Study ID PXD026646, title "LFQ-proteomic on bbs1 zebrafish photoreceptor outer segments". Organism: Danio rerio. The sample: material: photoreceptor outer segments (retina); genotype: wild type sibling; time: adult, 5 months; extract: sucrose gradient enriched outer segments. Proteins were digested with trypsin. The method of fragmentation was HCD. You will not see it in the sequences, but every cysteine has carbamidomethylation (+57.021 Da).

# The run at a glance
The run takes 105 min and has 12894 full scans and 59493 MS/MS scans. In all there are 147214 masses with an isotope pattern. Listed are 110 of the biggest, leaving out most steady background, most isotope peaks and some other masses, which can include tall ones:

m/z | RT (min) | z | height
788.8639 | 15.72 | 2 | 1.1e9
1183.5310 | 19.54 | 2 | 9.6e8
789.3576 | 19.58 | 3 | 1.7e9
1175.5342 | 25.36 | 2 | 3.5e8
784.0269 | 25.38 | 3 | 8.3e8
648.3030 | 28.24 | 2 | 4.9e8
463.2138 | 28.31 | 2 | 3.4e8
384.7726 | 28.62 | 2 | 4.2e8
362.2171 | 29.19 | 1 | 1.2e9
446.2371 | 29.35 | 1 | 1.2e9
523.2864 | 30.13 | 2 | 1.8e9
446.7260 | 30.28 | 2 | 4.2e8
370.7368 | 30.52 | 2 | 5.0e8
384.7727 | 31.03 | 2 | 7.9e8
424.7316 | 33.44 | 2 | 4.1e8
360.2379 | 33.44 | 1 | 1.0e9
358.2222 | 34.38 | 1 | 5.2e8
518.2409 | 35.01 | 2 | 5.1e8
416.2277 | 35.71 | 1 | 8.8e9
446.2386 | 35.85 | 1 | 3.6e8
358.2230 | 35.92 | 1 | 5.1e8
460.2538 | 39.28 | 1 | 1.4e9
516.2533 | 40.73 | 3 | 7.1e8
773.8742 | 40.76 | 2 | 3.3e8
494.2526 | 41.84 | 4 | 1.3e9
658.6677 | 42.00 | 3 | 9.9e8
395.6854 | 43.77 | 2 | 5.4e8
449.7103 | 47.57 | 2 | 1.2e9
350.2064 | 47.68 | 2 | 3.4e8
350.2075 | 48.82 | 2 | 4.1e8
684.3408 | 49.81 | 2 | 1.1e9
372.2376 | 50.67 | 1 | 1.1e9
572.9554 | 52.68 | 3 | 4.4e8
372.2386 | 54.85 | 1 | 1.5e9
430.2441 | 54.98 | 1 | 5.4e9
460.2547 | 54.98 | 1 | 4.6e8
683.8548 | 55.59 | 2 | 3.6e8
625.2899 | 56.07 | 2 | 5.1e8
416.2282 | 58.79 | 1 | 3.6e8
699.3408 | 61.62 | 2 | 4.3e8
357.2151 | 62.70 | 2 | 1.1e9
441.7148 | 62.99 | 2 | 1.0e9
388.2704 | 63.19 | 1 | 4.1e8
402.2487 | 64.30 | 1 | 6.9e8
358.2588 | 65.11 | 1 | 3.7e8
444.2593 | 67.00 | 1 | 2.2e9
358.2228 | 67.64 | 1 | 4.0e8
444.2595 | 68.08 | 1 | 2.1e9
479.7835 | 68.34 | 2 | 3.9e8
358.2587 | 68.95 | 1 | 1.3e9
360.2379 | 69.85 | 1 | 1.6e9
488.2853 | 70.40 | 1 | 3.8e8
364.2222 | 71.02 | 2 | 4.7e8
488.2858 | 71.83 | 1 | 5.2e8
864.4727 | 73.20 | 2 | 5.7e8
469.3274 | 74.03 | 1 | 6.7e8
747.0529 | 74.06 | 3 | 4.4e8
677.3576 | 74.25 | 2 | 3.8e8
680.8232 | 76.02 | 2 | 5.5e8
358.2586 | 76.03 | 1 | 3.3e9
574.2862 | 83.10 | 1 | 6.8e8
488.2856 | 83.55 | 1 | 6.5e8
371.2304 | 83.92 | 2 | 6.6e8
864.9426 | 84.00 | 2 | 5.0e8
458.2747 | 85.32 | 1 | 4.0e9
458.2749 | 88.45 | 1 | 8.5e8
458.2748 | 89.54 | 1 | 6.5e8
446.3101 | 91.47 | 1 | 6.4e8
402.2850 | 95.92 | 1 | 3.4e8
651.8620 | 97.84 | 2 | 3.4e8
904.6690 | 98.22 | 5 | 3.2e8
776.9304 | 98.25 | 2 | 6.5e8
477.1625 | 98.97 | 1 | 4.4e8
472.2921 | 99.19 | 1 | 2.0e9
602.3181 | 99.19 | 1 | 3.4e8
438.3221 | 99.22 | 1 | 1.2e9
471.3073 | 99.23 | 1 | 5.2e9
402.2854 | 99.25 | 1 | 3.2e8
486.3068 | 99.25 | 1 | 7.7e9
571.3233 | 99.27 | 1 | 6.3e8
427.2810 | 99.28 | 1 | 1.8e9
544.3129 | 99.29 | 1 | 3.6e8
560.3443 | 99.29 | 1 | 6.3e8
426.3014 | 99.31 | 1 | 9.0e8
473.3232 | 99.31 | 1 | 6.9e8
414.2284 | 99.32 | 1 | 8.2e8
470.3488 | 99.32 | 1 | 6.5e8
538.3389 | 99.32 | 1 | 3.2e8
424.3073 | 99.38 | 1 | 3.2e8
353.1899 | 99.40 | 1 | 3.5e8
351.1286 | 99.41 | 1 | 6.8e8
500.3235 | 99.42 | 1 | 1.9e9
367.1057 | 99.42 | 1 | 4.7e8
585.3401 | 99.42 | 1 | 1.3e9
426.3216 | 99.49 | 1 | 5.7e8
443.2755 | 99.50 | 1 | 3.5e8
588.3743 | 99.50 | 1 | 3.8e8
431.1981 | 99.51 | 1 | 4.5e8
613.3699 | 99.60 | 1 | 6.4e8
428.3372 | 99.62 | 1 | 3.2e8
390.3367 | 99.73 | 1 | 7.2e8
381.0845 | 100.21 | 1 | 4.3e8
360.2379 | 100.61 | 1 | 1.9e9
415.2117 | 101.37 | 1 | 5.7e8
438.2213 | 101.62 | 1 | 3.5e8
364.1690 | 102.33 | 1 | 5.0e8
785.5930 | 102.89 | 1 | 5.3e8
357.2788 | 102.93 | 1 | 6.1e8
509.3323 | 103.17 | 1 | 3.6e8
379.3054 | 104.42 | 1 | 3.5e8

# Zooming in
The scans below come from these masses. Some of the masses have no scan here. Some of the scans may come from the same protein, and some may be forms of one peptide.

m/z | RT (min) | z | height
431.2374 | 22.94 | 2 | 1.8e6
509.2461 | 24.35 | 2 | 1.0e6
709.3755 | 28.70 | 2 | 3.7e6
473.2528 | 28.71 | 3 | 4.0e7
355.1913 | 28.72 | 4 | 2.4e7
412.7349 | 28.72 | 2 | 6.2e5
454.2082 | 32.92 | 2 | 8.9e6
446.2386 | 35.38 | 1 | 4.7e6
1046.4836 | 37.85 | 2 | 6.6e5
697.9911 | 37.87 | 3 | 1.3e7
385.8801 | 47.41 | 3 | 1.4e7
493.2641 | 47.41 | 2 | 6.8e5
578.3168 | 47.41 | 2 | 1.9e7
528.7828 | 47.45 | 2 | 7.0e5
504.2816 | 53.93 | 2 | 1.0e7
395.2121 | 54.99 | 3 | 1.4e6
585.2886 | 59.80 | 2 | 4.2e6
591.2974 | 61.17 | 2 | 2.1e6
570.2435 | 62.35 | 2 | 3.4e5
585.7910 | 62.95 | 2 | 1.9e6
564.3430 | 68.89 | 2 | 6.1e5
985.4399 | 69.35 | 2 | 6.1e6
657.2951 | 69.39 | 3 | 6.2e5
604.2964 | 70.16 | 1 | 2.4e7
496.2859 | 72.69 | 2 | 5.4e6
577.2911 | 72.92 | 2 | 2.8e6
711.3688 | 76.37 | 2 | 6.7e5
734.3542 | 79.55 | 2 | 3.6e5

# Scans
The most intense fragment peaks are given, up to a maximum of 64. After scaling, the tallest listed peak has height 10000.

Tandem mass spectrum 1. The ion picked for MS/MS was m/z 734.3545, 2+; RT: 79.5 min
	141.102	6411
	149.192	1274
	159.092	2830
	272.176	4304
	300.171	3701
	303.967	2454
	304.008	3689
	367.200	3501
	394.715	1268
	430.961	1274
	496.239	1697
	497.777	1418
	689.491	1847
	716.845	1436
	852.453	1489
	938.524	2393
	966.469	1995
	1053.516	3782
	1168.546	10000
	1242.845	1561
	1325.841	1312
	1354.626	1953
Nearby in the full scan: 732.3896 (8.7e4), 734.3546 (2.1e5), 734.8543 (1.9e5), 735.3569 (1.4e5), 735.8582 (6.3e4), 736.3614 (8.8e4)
Annotation: W immonium (159.092), a2 (272.176), b2 (300.171), y3 (367.200), y4 (496.239), y8 (966.469), y9 (1053.516), y10 (1168.546), y11 (1354.626)
Putative peptide: IWDSDELLEGYK (prob. 99%)

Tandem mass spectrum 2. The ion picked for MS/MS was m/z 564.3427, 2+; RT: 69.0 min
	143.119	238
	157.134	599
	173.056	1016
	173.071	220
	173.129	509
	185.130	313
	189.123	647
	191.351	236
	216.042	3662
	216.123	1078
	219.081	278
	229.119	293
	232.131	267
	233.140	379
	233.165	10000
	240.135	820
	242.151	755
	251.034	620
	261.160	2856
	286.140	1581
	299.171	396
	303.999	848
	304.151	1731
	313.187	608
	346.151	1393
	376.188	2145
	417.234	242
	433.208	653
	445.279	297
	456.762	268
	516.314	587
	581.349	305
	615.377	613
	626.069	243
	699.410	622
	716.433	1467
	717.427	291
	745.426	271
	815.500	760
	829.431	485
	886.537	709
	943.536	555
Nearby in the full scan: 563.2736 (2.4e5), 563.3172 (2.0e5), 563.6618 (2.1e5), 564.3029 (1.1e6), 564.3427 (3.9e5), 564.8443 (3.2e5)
Annotation: b3 (242.151), b4 (313.187), y5 (445.279), y6 (516.314), y7 (615.377), y8-17 (699.410), y8 (716.433), y9 (815.500), y10 (886.537)
Putative peptide: AGIAVTVAGLAGK (prob. 99%)

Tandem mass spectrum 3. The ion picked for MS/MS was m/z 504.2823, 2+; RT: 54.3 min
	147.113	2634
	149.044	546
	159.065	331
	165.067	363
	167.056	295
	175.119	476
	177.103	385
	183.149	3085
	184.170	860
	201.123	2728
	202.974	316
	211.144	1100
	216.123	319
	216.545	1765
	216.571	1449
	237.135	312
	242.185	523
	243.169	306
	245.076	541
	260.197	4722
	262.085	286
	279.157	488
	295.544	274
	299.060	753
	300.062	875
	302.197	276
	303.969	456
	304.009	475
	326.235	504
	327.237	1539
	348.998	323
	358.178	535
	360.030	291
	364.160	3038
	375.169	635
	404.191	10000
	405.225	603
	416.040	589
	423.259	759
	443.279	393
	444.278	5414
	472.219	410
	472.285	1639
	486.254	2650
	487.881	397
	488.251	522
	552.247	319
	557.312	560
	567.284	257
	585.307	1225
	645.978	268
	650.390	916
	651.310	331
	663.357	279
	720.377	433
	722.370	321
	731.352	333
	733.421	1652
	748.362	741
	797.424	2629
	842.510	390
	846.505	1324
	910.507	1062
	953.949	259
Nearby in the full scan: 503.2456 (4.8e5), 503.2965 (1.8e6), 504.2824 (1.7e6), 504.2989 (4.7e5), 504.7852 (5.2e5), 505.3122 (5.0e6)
Annotation: y1 (147.113), a2 (183.149), b2 (211.144), y2-18 (242.185), y2-17 (243.169), y2 (260.197), b3 (358.178), internal LM[+15.9949]N (375.169), y3 (423.259), b4 (472.219), prec-64^2 (472.285), internal LM[+15.9949]NI (488.251), a5 (557.312), b5 (585.307), y5 (650.390), a6 (720.377), b6-17 (731.352), y6-64 (733.421), b6 (748.362), y6 (797.424), y7-64 (846.505), y7 (910.507)
Putative peptide: PLM[+15.9949]NIYLK (prob. 99%)

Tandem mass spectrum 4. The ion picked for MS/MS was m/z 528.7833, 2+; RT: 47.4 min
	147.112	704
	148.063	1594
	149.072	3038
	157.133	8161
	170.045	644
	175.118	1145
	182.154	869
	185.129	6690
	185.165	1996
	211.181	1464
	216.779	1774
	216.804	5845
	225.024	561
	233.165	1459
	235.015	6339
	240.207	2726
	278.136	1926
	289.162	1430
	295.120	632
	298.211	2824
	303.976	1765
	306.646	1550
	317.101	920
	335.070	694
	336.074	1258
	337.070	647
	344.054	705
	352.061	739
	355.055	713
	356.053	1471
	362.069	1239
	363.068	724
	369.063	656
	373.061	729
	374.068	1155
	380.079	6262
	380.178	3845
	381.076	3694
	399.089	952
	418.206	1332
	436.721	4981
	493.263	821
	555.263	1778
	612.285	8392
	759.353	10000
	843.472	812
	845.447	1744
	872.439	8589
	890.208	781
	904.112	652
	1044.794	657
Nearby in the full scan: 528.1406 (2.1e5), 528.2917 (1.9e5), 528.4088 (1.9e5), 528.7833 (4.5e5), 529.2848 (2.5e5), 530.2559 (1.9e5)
Annotation: a2 (157.133), y1 (175.118), b2 (185.129), y4^2 (278.136), y2 (289.162), b3 (298.211), y5^2 (306.646), y6^2 (380.178), y3 (418.206), y7^2 (436.721), y8^2 (493.263), y4 (555.263), y5 (612.285), y6 (759.353), y7 (872.439)
Putative peptide: AILFGHENR (prob. 99%)

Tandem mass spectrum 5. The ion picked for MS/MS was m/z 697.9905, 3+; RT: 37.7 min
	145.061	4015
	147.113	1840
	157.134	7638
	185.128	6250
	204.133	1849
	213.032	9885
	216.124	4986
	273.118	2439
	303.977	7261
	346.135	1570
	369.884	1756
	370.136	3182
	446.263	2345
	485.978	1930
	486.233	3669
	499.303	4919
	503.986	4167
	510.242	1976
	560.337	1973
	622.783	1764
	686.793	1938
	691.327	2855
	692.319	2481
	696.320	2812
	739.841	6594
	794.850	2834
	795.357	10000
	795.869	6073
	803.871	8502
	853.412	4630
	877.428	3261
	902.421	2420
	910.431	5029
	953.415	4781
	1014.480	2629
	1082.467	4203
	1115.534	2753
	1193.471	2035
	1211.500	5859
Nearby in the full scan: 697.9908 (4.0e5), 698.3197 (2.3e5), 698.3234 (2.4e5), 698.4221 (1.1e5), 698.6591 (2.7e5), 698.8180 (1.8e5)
Annotation: b2 (145.061), y1 (147.113), b3 (273.118), b4-17 (370.136), b5 (486.233), y5 (560.337), y11^2 (622.783), prec-17^3 (692.319), y12^2 (696.320), y13^2 (739.841), y14-18^2 (794.850), y14-17^2 (795.357), y14^2 (803.871), y15^2 (853.412), y8 (877.428), y16^2 (910.431), y9 (1014.480), y10 (1115.534)
Putative peptide: SGQNVQSFETHDSDINSVK (prob. 99%)

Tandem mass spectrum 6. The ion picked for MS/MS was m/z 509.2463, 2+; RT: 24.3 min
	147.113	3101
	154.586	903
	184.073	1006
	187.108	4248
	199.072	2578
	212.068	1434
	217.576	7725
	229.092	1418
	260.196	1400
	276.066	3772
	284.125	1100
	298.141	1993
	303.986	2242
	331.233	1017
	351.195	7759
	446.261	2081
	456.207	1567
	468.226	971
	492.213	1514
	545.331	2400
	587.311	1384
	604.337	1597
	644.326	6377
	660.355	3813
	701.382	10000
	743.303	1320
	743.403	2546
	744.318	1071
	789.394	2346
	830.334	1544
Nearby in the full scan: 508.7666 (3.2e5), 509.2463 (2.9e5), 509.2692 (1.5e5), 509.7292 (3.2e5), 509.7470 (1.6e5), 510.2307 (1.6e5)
Annotation: y1 (147.113), b2-17 (212.068), b2 (229.092), y2 (260.196), y3 (331.233), y4 (446.261), y5 (545.331), y6 (660.355), y7 (789.394)
Putative peptide: NNEDVDAIK (prob. 99%)

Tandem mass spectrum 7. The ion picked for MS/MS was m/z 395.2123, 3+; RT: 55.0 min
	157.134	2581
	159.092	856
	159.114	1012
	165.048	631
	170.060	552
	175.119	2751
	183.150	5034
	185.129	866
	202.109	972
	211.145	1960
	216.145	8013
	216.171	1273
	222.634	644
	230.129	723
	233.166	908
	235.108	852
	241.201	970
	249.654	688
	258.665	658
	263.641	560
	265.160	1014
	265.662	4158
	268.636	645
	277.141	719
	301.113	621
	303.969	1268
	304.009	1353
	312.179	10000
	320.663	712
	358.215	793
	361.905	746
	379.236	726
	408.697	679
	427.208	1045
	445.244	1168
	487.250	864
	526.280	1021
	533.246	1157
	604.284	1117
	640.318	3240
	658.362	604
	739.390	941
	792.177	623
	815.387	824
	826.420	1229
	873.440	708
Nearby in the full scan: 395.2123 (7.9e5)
Annotation: y1 (175.119), a2 (183.150), b2 (211.145), internal FS (235.108), y4^2 (263.641), y2 (312.179), y5^2 (320.663), b3 (358.215), y3 (427.208), b4 (445.244), y8^2 (487.250), y4 (526.280), y5 (640.318), b6 (658.362), y6 (739.390), y7 (826.420)
Putative peptide: PLFSVNVDHR (prob. 99%)

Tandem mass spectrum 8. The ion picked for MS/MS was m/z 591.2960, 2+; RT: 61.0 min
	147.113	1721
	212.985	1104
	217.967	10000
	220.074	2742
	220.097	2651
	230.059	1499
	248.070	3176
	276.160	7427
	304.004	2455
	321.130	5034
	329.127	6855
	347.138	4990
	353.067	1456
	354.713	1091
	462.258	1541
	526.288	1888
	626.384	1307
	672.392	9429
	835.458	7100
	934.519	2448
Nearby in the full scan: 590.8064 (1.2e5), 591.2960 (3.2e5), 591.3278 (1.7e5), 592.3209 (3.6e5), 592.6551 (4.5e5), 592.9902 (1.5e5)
Annotation: y1 (147.113), a2 (220.074), b2-18 (230.059), b2 (248.070), b3-18 (329.127), b3 (347.138), y4 (462.258), internal PLSLD (526.288), y6 (672.392), y7 (835.458), y8 (934.519)
Putative peptide: CSVYPLSLDK (prob. 99%)

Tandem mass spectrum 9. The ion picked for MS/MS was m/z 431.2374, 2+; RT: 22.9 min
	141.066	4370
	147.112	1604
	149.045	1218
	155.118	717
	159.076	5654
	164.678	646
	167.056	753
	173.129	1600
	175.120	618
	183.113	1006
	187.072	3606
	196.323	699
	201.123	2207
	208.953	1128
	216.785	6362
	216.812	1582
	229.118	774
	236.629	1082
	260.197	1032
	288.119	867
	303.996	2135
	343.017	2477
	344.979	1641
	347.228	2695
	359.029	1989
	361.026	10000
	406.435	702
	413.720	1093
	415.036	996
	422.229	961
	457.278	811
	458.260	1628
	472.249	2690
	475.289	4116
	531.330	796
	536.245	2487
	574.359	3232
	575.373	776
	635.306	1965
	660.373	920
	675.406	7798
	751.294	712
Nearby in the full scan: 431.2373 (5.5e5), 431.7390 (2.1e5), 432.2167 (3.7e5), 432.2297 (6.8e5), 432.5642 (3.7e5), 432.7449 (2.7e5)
Annotation: y1 (147.112), a2 (159.076), b2 (187.072), y2 (260.197), b3 (288.119), y3 (347.228), prec-18^2 (422.229), y4-18 (457.278), y4-17 (458.260), y4 (475.289), y5 (574.359), y6 (675.406)
Putative peptide: GETVQSLK (prob. 99%)

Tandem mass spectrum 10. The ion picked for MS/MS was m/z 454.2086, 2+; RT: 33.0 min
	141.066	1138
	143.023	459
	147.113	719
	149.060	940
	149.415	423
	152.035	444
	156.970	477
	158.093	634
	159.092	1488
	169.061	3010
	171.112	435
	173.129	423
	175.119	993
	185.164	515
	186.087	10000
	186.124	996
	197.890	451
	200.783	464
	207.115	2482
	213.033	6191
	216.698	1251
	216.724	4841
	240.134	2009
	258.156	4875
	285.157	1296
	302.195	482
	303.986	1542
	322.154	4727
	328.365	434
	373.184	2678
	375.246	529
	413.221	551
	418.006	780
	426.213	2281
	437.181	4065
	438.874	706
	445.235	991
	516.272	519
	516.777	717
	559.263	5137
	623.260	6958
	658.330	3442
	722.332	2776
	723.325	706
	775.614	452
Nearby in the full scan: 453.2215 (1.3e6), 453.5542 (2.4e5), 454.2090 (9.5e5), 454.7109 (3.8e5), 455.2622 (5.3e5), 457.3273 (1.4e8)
Annotation: a2 (158.093), W immonium (159.092), b2-17 (169.061), y1 (175.119), b2 (186.087), y2-64 (258.156), b3 (285.157), y2 (322.154), y3-64 (373.184), y3 (437.181), y4-64 (559.263), y4 (623.260), y5-64 (658.330), y5 (722.332)
Putative peptide: ANVWDM[+15.9949]R (prob. 90%)

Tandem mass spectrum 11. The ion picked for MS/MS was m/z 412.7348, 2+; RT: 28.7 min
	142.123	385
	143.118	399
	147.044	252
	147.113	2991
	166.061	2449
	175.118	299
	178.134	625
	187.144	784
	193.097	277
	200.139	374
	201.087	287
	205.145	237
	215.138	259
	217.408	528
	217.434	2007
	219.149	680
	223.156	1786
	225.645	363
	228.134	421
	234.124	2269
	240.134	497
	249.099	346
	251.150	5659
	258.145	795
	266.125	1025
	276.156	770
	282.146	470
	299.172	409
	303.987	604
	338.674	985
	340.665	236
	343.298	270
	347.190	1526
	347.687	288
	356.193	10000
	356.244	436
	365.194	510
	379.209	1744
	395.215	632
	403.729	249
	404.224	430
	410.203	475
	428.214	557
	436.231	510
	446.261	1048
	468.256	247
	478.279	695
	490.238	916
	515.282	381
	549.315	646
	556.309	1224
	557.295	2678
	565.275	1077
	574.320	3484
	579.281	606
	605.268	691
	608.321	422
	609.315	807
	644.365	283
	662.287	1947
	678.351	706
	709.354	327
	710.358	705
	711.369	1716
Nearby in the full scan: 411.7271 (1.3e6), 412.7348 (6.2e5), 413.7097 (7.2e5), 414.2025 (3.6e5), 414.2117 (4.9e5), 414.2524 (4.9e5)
Annotation: y1 (147.113), internal QV-28 (200.139), internal AE (201.087), a2 (223.156), internal QV (228.134), b2 (251.150), y2-18 (258.145), internal HQ (266.125), y2 (276.156), internal QVA (299.172), y3 (347.190), y6^2 (356.193), internal HQV (365.194), b3 (379.209), prec-18^2 (403.729), prec-17^2 (404.224), internal QVAE (428.214), internal HQVA (436.231), y4 (446.261), b4 (478.279), b5 (549.315), y5-18 (556.309), y5-17 (557.295), y5 (574.320), b6 (678.351)
Putative peptide: LHQVAEK (prob. 99%)

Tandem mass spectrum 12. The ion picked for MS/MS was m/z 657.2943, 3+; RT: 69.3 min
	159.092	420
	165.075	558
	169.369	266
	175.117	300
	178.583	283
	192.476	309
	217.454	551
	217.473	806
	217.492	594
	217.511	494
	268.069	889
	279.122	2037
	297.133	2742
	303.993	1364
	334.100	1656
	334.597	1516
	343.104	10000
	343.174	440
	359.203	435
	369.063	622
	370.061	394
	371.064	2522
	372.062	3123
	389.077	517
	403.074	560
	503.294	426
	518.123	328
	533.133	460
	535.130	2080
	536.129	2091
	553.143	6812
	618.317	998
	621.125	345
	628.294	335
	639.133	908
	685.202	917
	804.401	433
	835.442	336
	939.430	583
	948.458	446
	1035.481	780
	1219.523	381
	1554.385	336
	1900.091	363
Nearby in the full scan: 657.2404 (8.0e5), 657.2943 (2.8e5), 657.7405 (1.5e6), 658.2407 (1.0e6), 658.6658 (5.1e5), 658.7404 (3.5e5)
Annotation: W immonium (159.092), y1 (175.117), y4 (503.294), y5 (618.317), b7 (628.294), y6 (804.401), y8 (948.458), y9 (1035.481)
Putative peptide: VSPDGTAFCSGSWDNTLR (prob. 90%)

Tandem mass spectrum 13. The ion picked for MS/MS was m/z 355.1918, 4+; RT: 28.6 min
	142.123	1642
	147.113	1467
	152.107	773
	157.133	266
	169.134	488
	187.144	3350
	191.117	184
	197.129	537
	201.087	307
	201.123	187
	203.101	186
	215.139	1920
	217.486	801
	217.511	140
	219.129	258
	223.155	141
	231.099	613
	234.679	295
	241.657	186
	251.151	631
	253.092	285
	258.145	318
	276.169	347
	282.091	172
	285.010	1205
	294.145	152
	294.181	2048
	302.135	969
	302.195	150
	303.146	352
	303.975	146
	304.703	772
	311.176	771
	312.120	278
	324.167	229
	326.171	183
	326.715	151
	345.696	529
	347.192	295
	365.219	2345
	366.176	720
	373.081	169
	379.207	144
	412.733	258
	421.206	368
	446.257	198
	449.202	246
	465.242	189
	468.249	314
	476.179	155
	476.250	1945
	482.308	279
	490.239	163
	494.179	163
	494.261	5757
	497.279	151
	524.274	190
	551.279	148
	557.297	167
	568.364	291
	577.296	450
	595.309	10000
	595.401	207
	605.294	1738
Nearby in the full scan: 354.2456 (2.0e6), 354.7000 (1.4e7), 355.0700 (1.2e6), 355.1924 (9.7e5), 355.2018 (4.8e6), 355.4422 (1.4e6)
Relative to scan 11, the neutral mass is about 593.28 Da heavier. The two peak together, so the shorter may have broken off the longer in the ion source. Recurring here: scan 11's b2, y1, y3 and y4.
Annotation: y1 (147.113), a2 (223.155), b2 (251.151), y2-18 (258.145), y3 (347.192), b3 (366.176), y7^2 (412.733), y4 (446.257), b4 (465.242), y8-18^2 (468.249), y5-17 (557.297)
Putative peptide: LHDVELHQVAEK (prob. 90%)

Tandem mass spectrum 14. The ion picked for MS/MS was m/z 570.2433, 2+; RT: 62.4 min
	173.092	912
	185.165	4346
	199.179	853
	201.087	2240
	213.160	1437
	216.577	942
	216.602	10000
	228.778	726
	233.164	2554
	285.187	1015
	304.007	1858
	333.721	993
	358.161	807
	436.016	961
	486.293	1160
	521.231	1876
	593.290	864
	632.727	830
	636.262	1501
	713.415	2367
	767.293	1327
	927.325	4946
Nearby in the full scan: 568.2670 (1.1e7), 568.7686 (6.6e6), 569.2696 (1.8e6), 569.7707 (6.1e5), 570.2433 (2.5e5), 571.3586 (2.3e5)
Annotation: a2 (185.165), b2 (213.160), y3 (521.231), y4 (636.262), y5 (767.293), y6 (927.325)
Putative peptide: VLCMDWCR (prob. 99%)

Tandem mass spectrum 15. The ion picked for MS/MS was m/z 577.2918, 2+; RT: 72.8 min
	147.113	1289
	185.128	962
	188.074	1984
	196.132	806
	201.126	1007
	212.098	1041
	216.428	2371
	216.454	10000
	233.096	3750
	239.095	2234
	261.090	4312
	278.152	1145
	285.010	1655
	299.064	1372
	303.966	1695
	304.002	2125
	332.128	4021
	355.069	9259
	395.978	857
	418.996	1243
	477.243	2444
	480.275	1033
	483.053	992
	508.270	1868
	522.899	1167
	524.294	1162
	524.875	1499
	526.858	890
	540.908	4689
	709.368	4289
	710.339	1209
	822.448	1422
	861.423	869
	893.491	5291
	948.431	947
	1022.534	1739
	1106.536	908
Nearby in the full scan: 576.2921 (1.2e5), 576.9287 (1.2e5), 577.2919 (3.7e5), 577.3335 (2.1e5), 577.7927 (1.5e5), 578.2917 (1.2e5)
Annotation: y1 (147.113), a2 (233.096), b2 (261.090), y2 (278.152), b3 (332.128), y4 (524.294), y6 (709.368), y7 (822.448), y8 (893.491), y9 (1022.534)
Putative peptide: MEALGQFVMK (prob. 99%)

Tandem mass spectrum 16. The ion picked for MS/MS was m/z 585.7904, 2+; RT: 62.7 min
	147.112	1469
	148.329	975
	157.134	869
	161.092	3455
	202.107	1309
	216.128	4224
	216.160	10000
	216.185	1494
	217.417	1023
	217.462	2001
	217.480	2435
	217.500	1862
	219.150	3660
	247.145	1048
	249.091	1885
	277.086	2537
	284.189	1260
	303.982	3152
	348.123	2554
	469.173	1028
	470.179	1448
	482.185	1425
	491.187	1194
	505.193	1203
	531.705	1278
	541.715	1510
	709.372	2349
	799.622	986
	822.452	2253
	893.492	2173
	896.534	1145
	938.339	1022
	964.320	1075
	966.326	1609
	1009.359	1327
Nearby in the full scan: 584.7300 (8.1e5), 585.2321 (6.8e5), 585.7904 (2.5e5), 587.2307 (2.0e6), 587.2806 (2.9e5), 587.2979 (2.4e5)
Annotation: y1 (147.112), a2 (249.091), b2 (277.086), b3 (348.123), y6 (709.372), y7 (822.452), y8 (893.492)
Putative peptide: M[+15.9949]EALGQFVMK as its M+1 isotope (prob. 75%)

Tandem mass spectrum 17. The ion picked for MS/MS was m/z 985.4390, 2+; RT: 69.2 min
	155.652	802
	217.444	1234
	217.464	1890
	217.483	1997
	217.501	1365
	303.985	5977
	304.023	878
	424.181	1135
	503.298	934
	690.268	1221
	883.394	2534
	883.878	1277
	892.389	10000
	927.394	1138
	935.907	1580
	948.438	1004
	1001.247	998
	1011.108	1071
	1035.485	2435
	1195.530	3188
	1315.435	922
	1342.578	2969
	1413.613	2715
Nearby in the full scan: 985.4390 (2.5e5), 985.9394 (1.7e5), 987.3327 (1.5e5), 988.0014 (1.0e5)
The same neutral mass as scan 12, at another charge and at about the same time. The peaks in common include that scan's y4, y8 and y9.
Annotation: y4 (503.298), y16-18^2 (883.394), y16-17^2 (883.878), y16^2 (892.389), y17-17^2 (927.394), y17^2 (935.907), y8 (948.438), y9 (1035.485), y10 (1195.530), y11 (1342.578), y12 (1413.613)
Putative peptide: VSPDGTAFCSGSWDNTLR (prob. 90%)

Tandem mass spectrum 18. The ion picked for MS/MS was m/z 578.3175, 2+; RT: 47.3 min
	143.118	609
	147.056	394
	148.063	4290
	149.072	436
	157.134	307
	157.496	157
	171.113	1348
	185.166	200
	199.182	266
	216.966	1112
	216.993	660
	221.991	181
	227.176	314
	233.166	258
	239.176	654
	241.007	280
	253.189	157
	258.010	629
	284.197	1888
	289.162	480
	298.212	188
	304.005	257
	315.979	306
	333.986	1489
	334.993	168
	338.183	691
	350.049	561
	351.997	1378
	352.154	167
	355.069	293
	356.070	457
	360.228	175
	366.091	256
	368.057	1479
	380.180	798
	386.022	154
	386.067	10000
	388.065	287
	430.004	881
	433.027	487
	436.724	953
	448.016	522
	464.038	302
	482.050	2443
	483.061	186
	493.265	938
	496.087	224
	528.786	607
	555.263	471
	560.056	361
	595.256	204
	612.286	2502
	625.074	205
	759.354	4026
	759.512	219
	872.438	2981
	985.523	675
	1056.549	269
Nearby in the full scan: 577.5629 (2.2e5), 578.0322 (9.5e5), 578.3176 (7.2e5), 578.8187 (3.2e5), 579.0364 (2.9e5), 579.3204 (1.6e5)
Against scan 4, this peptide measures about 99.07 Da heavier. Shared peaks include that scan's y2, y4, y5, y6, y6^2, y7, y7^2 and y8^2. Shifted by that mass: that scan's b2 to 284.197 (b3 here).
Annotation: a2 (143.118), b2 (171.113), b3 (284.197), y2 (289.162), internal AIL (298.212), y6^2 (380.180), y7^2 (436.724), y8^2 (493.265), y9^2 (528.786), y4 (555.263), y5-17 (595.256), y5 (612.286), y6 (759.354), y7 (872.438), y8 (985.523)
Putative peptide: VAILFGHENR (prob. 99%)

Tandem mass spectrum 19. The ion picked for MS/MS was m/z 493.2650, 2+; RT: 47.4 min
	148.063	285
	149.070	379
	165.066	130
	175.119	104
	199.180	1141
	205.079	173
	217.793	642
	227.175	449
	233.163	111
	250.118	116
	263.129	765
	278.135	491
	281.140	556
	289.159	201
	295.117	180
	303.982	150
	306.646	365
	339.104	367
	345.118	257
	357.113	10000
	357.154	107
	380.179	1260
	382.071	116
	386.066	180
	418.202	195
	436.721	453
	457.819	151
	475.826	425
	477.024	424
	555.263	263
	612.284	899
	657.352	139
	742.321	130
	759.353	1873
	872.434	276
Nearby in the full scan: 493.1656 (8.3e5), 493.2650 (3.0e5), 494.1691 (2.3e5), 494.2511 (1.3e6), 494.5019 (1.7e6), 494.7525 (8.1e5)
Against scan 4, the neutral mass is about 71.04 Da lighter. Recurring here: scan 4's y4, y4^2, y5, y5^2, y6, y6^2, y7 and y7^2. Moved by the same mass: that scan's b3 to 227.175 (b2 here).
Annotation: y1 (175.119), a2 (199.180), b2 (227.175), y4^2 (278.135), y2 (289.159), y5^2 (306.646), y6^2 (380.179), y3 (418.202), y7^2 (436.721), y4 (555.263), y5 (612.284), y6-17 (742.321), y6 (759.353), y7 (872.434)
Putative peptide: ILFGHENR (prob. 99%)

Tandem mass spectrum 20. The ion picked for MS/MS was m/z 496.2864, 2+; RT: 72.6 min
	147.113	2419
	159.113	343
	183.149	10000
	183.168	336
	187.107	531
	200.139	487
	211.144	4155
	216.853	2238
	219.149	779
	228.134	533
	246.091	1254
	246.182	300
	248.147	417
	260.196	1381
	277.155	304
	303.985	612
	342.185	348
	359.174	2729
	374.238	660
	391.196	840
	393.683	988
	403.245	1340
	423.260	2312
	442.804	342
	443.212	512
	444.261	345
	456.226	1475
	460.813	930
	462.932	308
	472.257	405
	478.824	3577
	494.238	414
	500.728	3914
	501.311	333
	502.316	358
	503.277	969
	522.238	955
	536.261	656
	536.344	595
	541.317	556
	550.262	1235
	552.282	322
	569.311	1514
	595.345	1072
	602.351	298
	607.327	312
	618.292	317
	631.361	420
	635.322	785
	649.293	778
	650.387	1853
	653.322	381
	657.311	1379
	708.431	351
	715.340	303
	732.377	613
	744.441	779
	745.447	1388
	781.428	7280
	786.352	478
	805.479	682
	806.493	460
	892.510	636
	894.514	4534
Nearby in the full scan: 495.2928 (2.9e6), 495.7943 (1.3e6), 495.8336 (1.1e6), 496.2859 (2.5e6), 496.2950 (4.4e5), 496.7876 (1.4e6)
Compared with scan 3, this peptide measures about 15.99 Da lighter. Recurring here: scan 3's b2, y1, y2, y3 and y5. Shifted by that mass: that scan's b3 to 342.185, b4 to 456.226, b5 to 569.311, b6 to 732.377, y6 to 781.428.
Annotation: y1 (147.113), a2 (183.149), internal NI-28 (200.139), b2 (211.144), internal NI (228.134), internal MN (246.091), y2 (260.196), internal IY (277.155), b3 (342.185), internal LMN (359.174), internal NIY (391.196), y3 (423.260), b4 (456.226), internal LMNI (472.257), internal MNIY (522.238), y4 (536.344), a5 (541.317), b5-17 (552.282), b5 (569.311), y5 (650.387), b6 (732.377), y6 (781.428), y7 (894.514)
Putative peptide: PLMNIYLK (prob. 99%)

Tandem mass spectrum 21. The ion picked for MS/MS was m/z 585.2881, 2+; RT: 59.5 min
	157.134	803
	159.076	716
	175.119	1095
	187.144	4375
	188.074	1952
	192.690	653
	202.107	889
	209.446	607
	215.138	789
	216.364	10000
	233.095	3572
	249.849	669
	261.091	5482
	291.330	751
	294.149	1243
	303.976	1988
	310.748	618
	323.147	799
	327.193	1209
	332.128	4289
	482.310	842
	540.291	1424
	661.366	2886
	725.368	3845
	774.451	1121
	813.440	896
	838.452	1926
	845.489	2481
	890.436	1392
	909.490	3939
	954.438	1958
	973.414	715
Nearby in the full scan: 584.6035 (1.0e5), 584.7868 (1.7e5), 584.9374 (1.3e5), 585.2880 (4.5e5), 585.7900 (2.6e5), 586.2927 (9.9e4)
Compared with scan 15, this peptide measures about 15.99 Da heavier. The peaks in common include that scan's b2 and b3. Shifted by that mass: scan 15's y2 to 294.149, y4 to 540.291, y6 to 725.368, y7 to 838.452, y8 to 909.490.
Annotation: a2 (233.095), b2 (261.091), y2 (294.149), b3 (332.128), y4 (540.291), y6-64 (661.366), y6 (725.368), y7-64 (774.451), y7 (838.452), y8-64 (845.489), y8 (909.490)
Putative peptide: MEALGQFVM[+15.9949]K (prob. 99%)

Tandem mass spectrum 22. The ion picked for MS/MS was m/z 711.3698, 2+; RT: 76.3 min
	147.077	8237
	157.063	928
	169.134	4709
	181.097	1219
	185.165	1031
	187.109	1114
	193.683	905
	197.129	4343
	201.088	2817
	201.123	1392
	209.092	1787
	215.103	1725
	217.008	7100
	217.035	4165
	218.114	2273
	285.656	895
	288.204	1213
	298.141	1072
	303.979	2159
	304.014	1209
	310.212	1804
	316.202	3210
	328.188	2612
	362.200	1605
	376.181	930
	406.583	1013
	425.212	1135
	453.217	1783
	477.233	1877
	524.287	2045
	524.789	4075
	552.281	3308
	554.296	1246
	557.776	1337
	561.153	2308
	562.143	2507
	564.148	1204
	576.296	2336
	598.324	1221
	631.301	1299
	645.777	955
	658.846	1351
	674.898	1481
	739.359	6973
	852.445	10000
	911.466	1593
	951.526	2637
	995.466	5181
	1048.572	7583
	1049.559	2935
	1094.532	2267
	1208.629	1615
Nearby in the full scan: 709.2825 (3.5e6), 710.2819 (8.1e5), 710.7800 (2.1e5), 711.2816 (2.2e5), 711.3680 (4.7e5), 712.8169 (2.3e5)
Annotation: b2-18 (209.092), internal PVI (310.212), y3 (362.200), b4-18 (453.217), y4 (477.233), y9^2 (524.789), b5-18 (552.281), y5 (576.296), y10^2 (598.324), y6 (739.359), y7 (852.445), y8 (951.526), y9 (1048.572)
Putative peptide: EPFPVIYVDSQK (prob. 99%)

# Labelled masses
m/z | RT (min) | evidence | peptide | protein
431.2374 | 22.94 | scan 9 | GETVQSLK | gnb5b
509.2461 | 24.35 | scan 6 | NNEDVDAIK | ssr4
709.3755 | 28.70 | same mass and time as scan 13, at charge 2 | LHDVELHQVAEK | gnb5b (or a close relative)
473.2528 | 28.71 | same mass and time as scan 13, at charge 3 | LHDVELHQVAEK | gnb5b (or a close relative)
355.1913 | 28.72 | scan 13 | LHDVELHQVAEK | gnb5b (or a close relative)
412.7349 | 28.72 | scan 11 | LHQVAEK | gnb5b (or a close relative)
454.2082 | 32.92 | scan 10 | ANVWDM[+15.9949]R | gnb5b
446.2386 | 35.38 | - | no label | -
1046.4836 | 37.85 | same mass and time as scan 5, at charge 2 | SGQNVQSFETHDSDINSVK | gnb5b
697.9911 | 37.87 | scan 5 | SGQNVQSFETHDSDINSVK | gnb5b
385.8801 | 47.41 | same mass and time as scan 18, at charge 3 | VAILFGHENR | gnb5b
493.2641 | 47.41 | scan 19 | ILFGHENR | gnb5b (or a close relative)
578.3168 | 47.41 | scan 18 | VAILFGHENR | gnb5b
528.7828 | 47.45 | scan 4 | AILFGHENR | gnb5b
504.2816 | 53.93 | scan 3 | PLM[+15.9949]NIYLK | gnb5b
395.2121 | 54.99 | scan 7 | PLFSVNVDHR | ssr4
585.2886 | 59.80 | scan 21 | MEALGQFVM[+15.9949]K | gnb5b
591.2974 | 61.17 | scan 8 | CSVYPLSLDK | gnb5b (or a close relative)
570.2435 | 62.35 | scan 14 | VLCMDWCR | gnb5b
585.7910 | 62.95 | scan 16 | M[+15.9949]EALGQFVMK as its M+1 isotope (uncertain) | gnb5b, if the peptide is right
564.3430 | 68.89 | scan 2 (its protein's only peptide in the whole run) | AGIAVTVAGLAGK | park7 (rests on one peptide)
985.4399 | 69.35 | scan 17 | VSPDGTAFCSGSWDNTLR | gnb5b
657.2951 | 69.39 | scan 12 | VSPDGTAFCSGSWDNTLR | gnb5b
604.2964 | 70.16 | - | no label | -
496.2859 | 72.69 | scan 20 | PLMNIYLK | gnb5b
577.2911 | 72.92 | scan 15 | MEALGQFVMK | gnb5b
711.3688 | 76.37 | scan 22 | EPFPVIYVDSQK | nars1
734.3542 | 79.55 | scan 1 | IWDSDELLEGYK | nars1

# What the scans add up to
- Scans 1 and 22: 2 peptides of Asparagine--tRNA ligase, cytoplasmic (nars1, A0A8N7TDX3). These scans cover residues 94-105 and 534-545 of its 603 residues.
- Scans 3, 4, 5, 8, 9, 10, 11, 12, 13, 14, 15, 17, 18, 19, 20 and 21: 13 peptides of Guanine nucleotide-binding protein subunit beta-5b (gnb5b, Q6PBY0). These scans cover residues 22-29, 51-58, 75-96, 108-115, 171-180, 263-288, 360-369 and 375-392 of its 395 residues. 4 of the peptides could also come from a close relative. Scan 16 may belong here too.
- Scans 6 and 7: 2 peptides of Translocon-associated protein subunit delta (ssr4, Q6IQ57). These scans cover residues 116-134 of its 168 residues.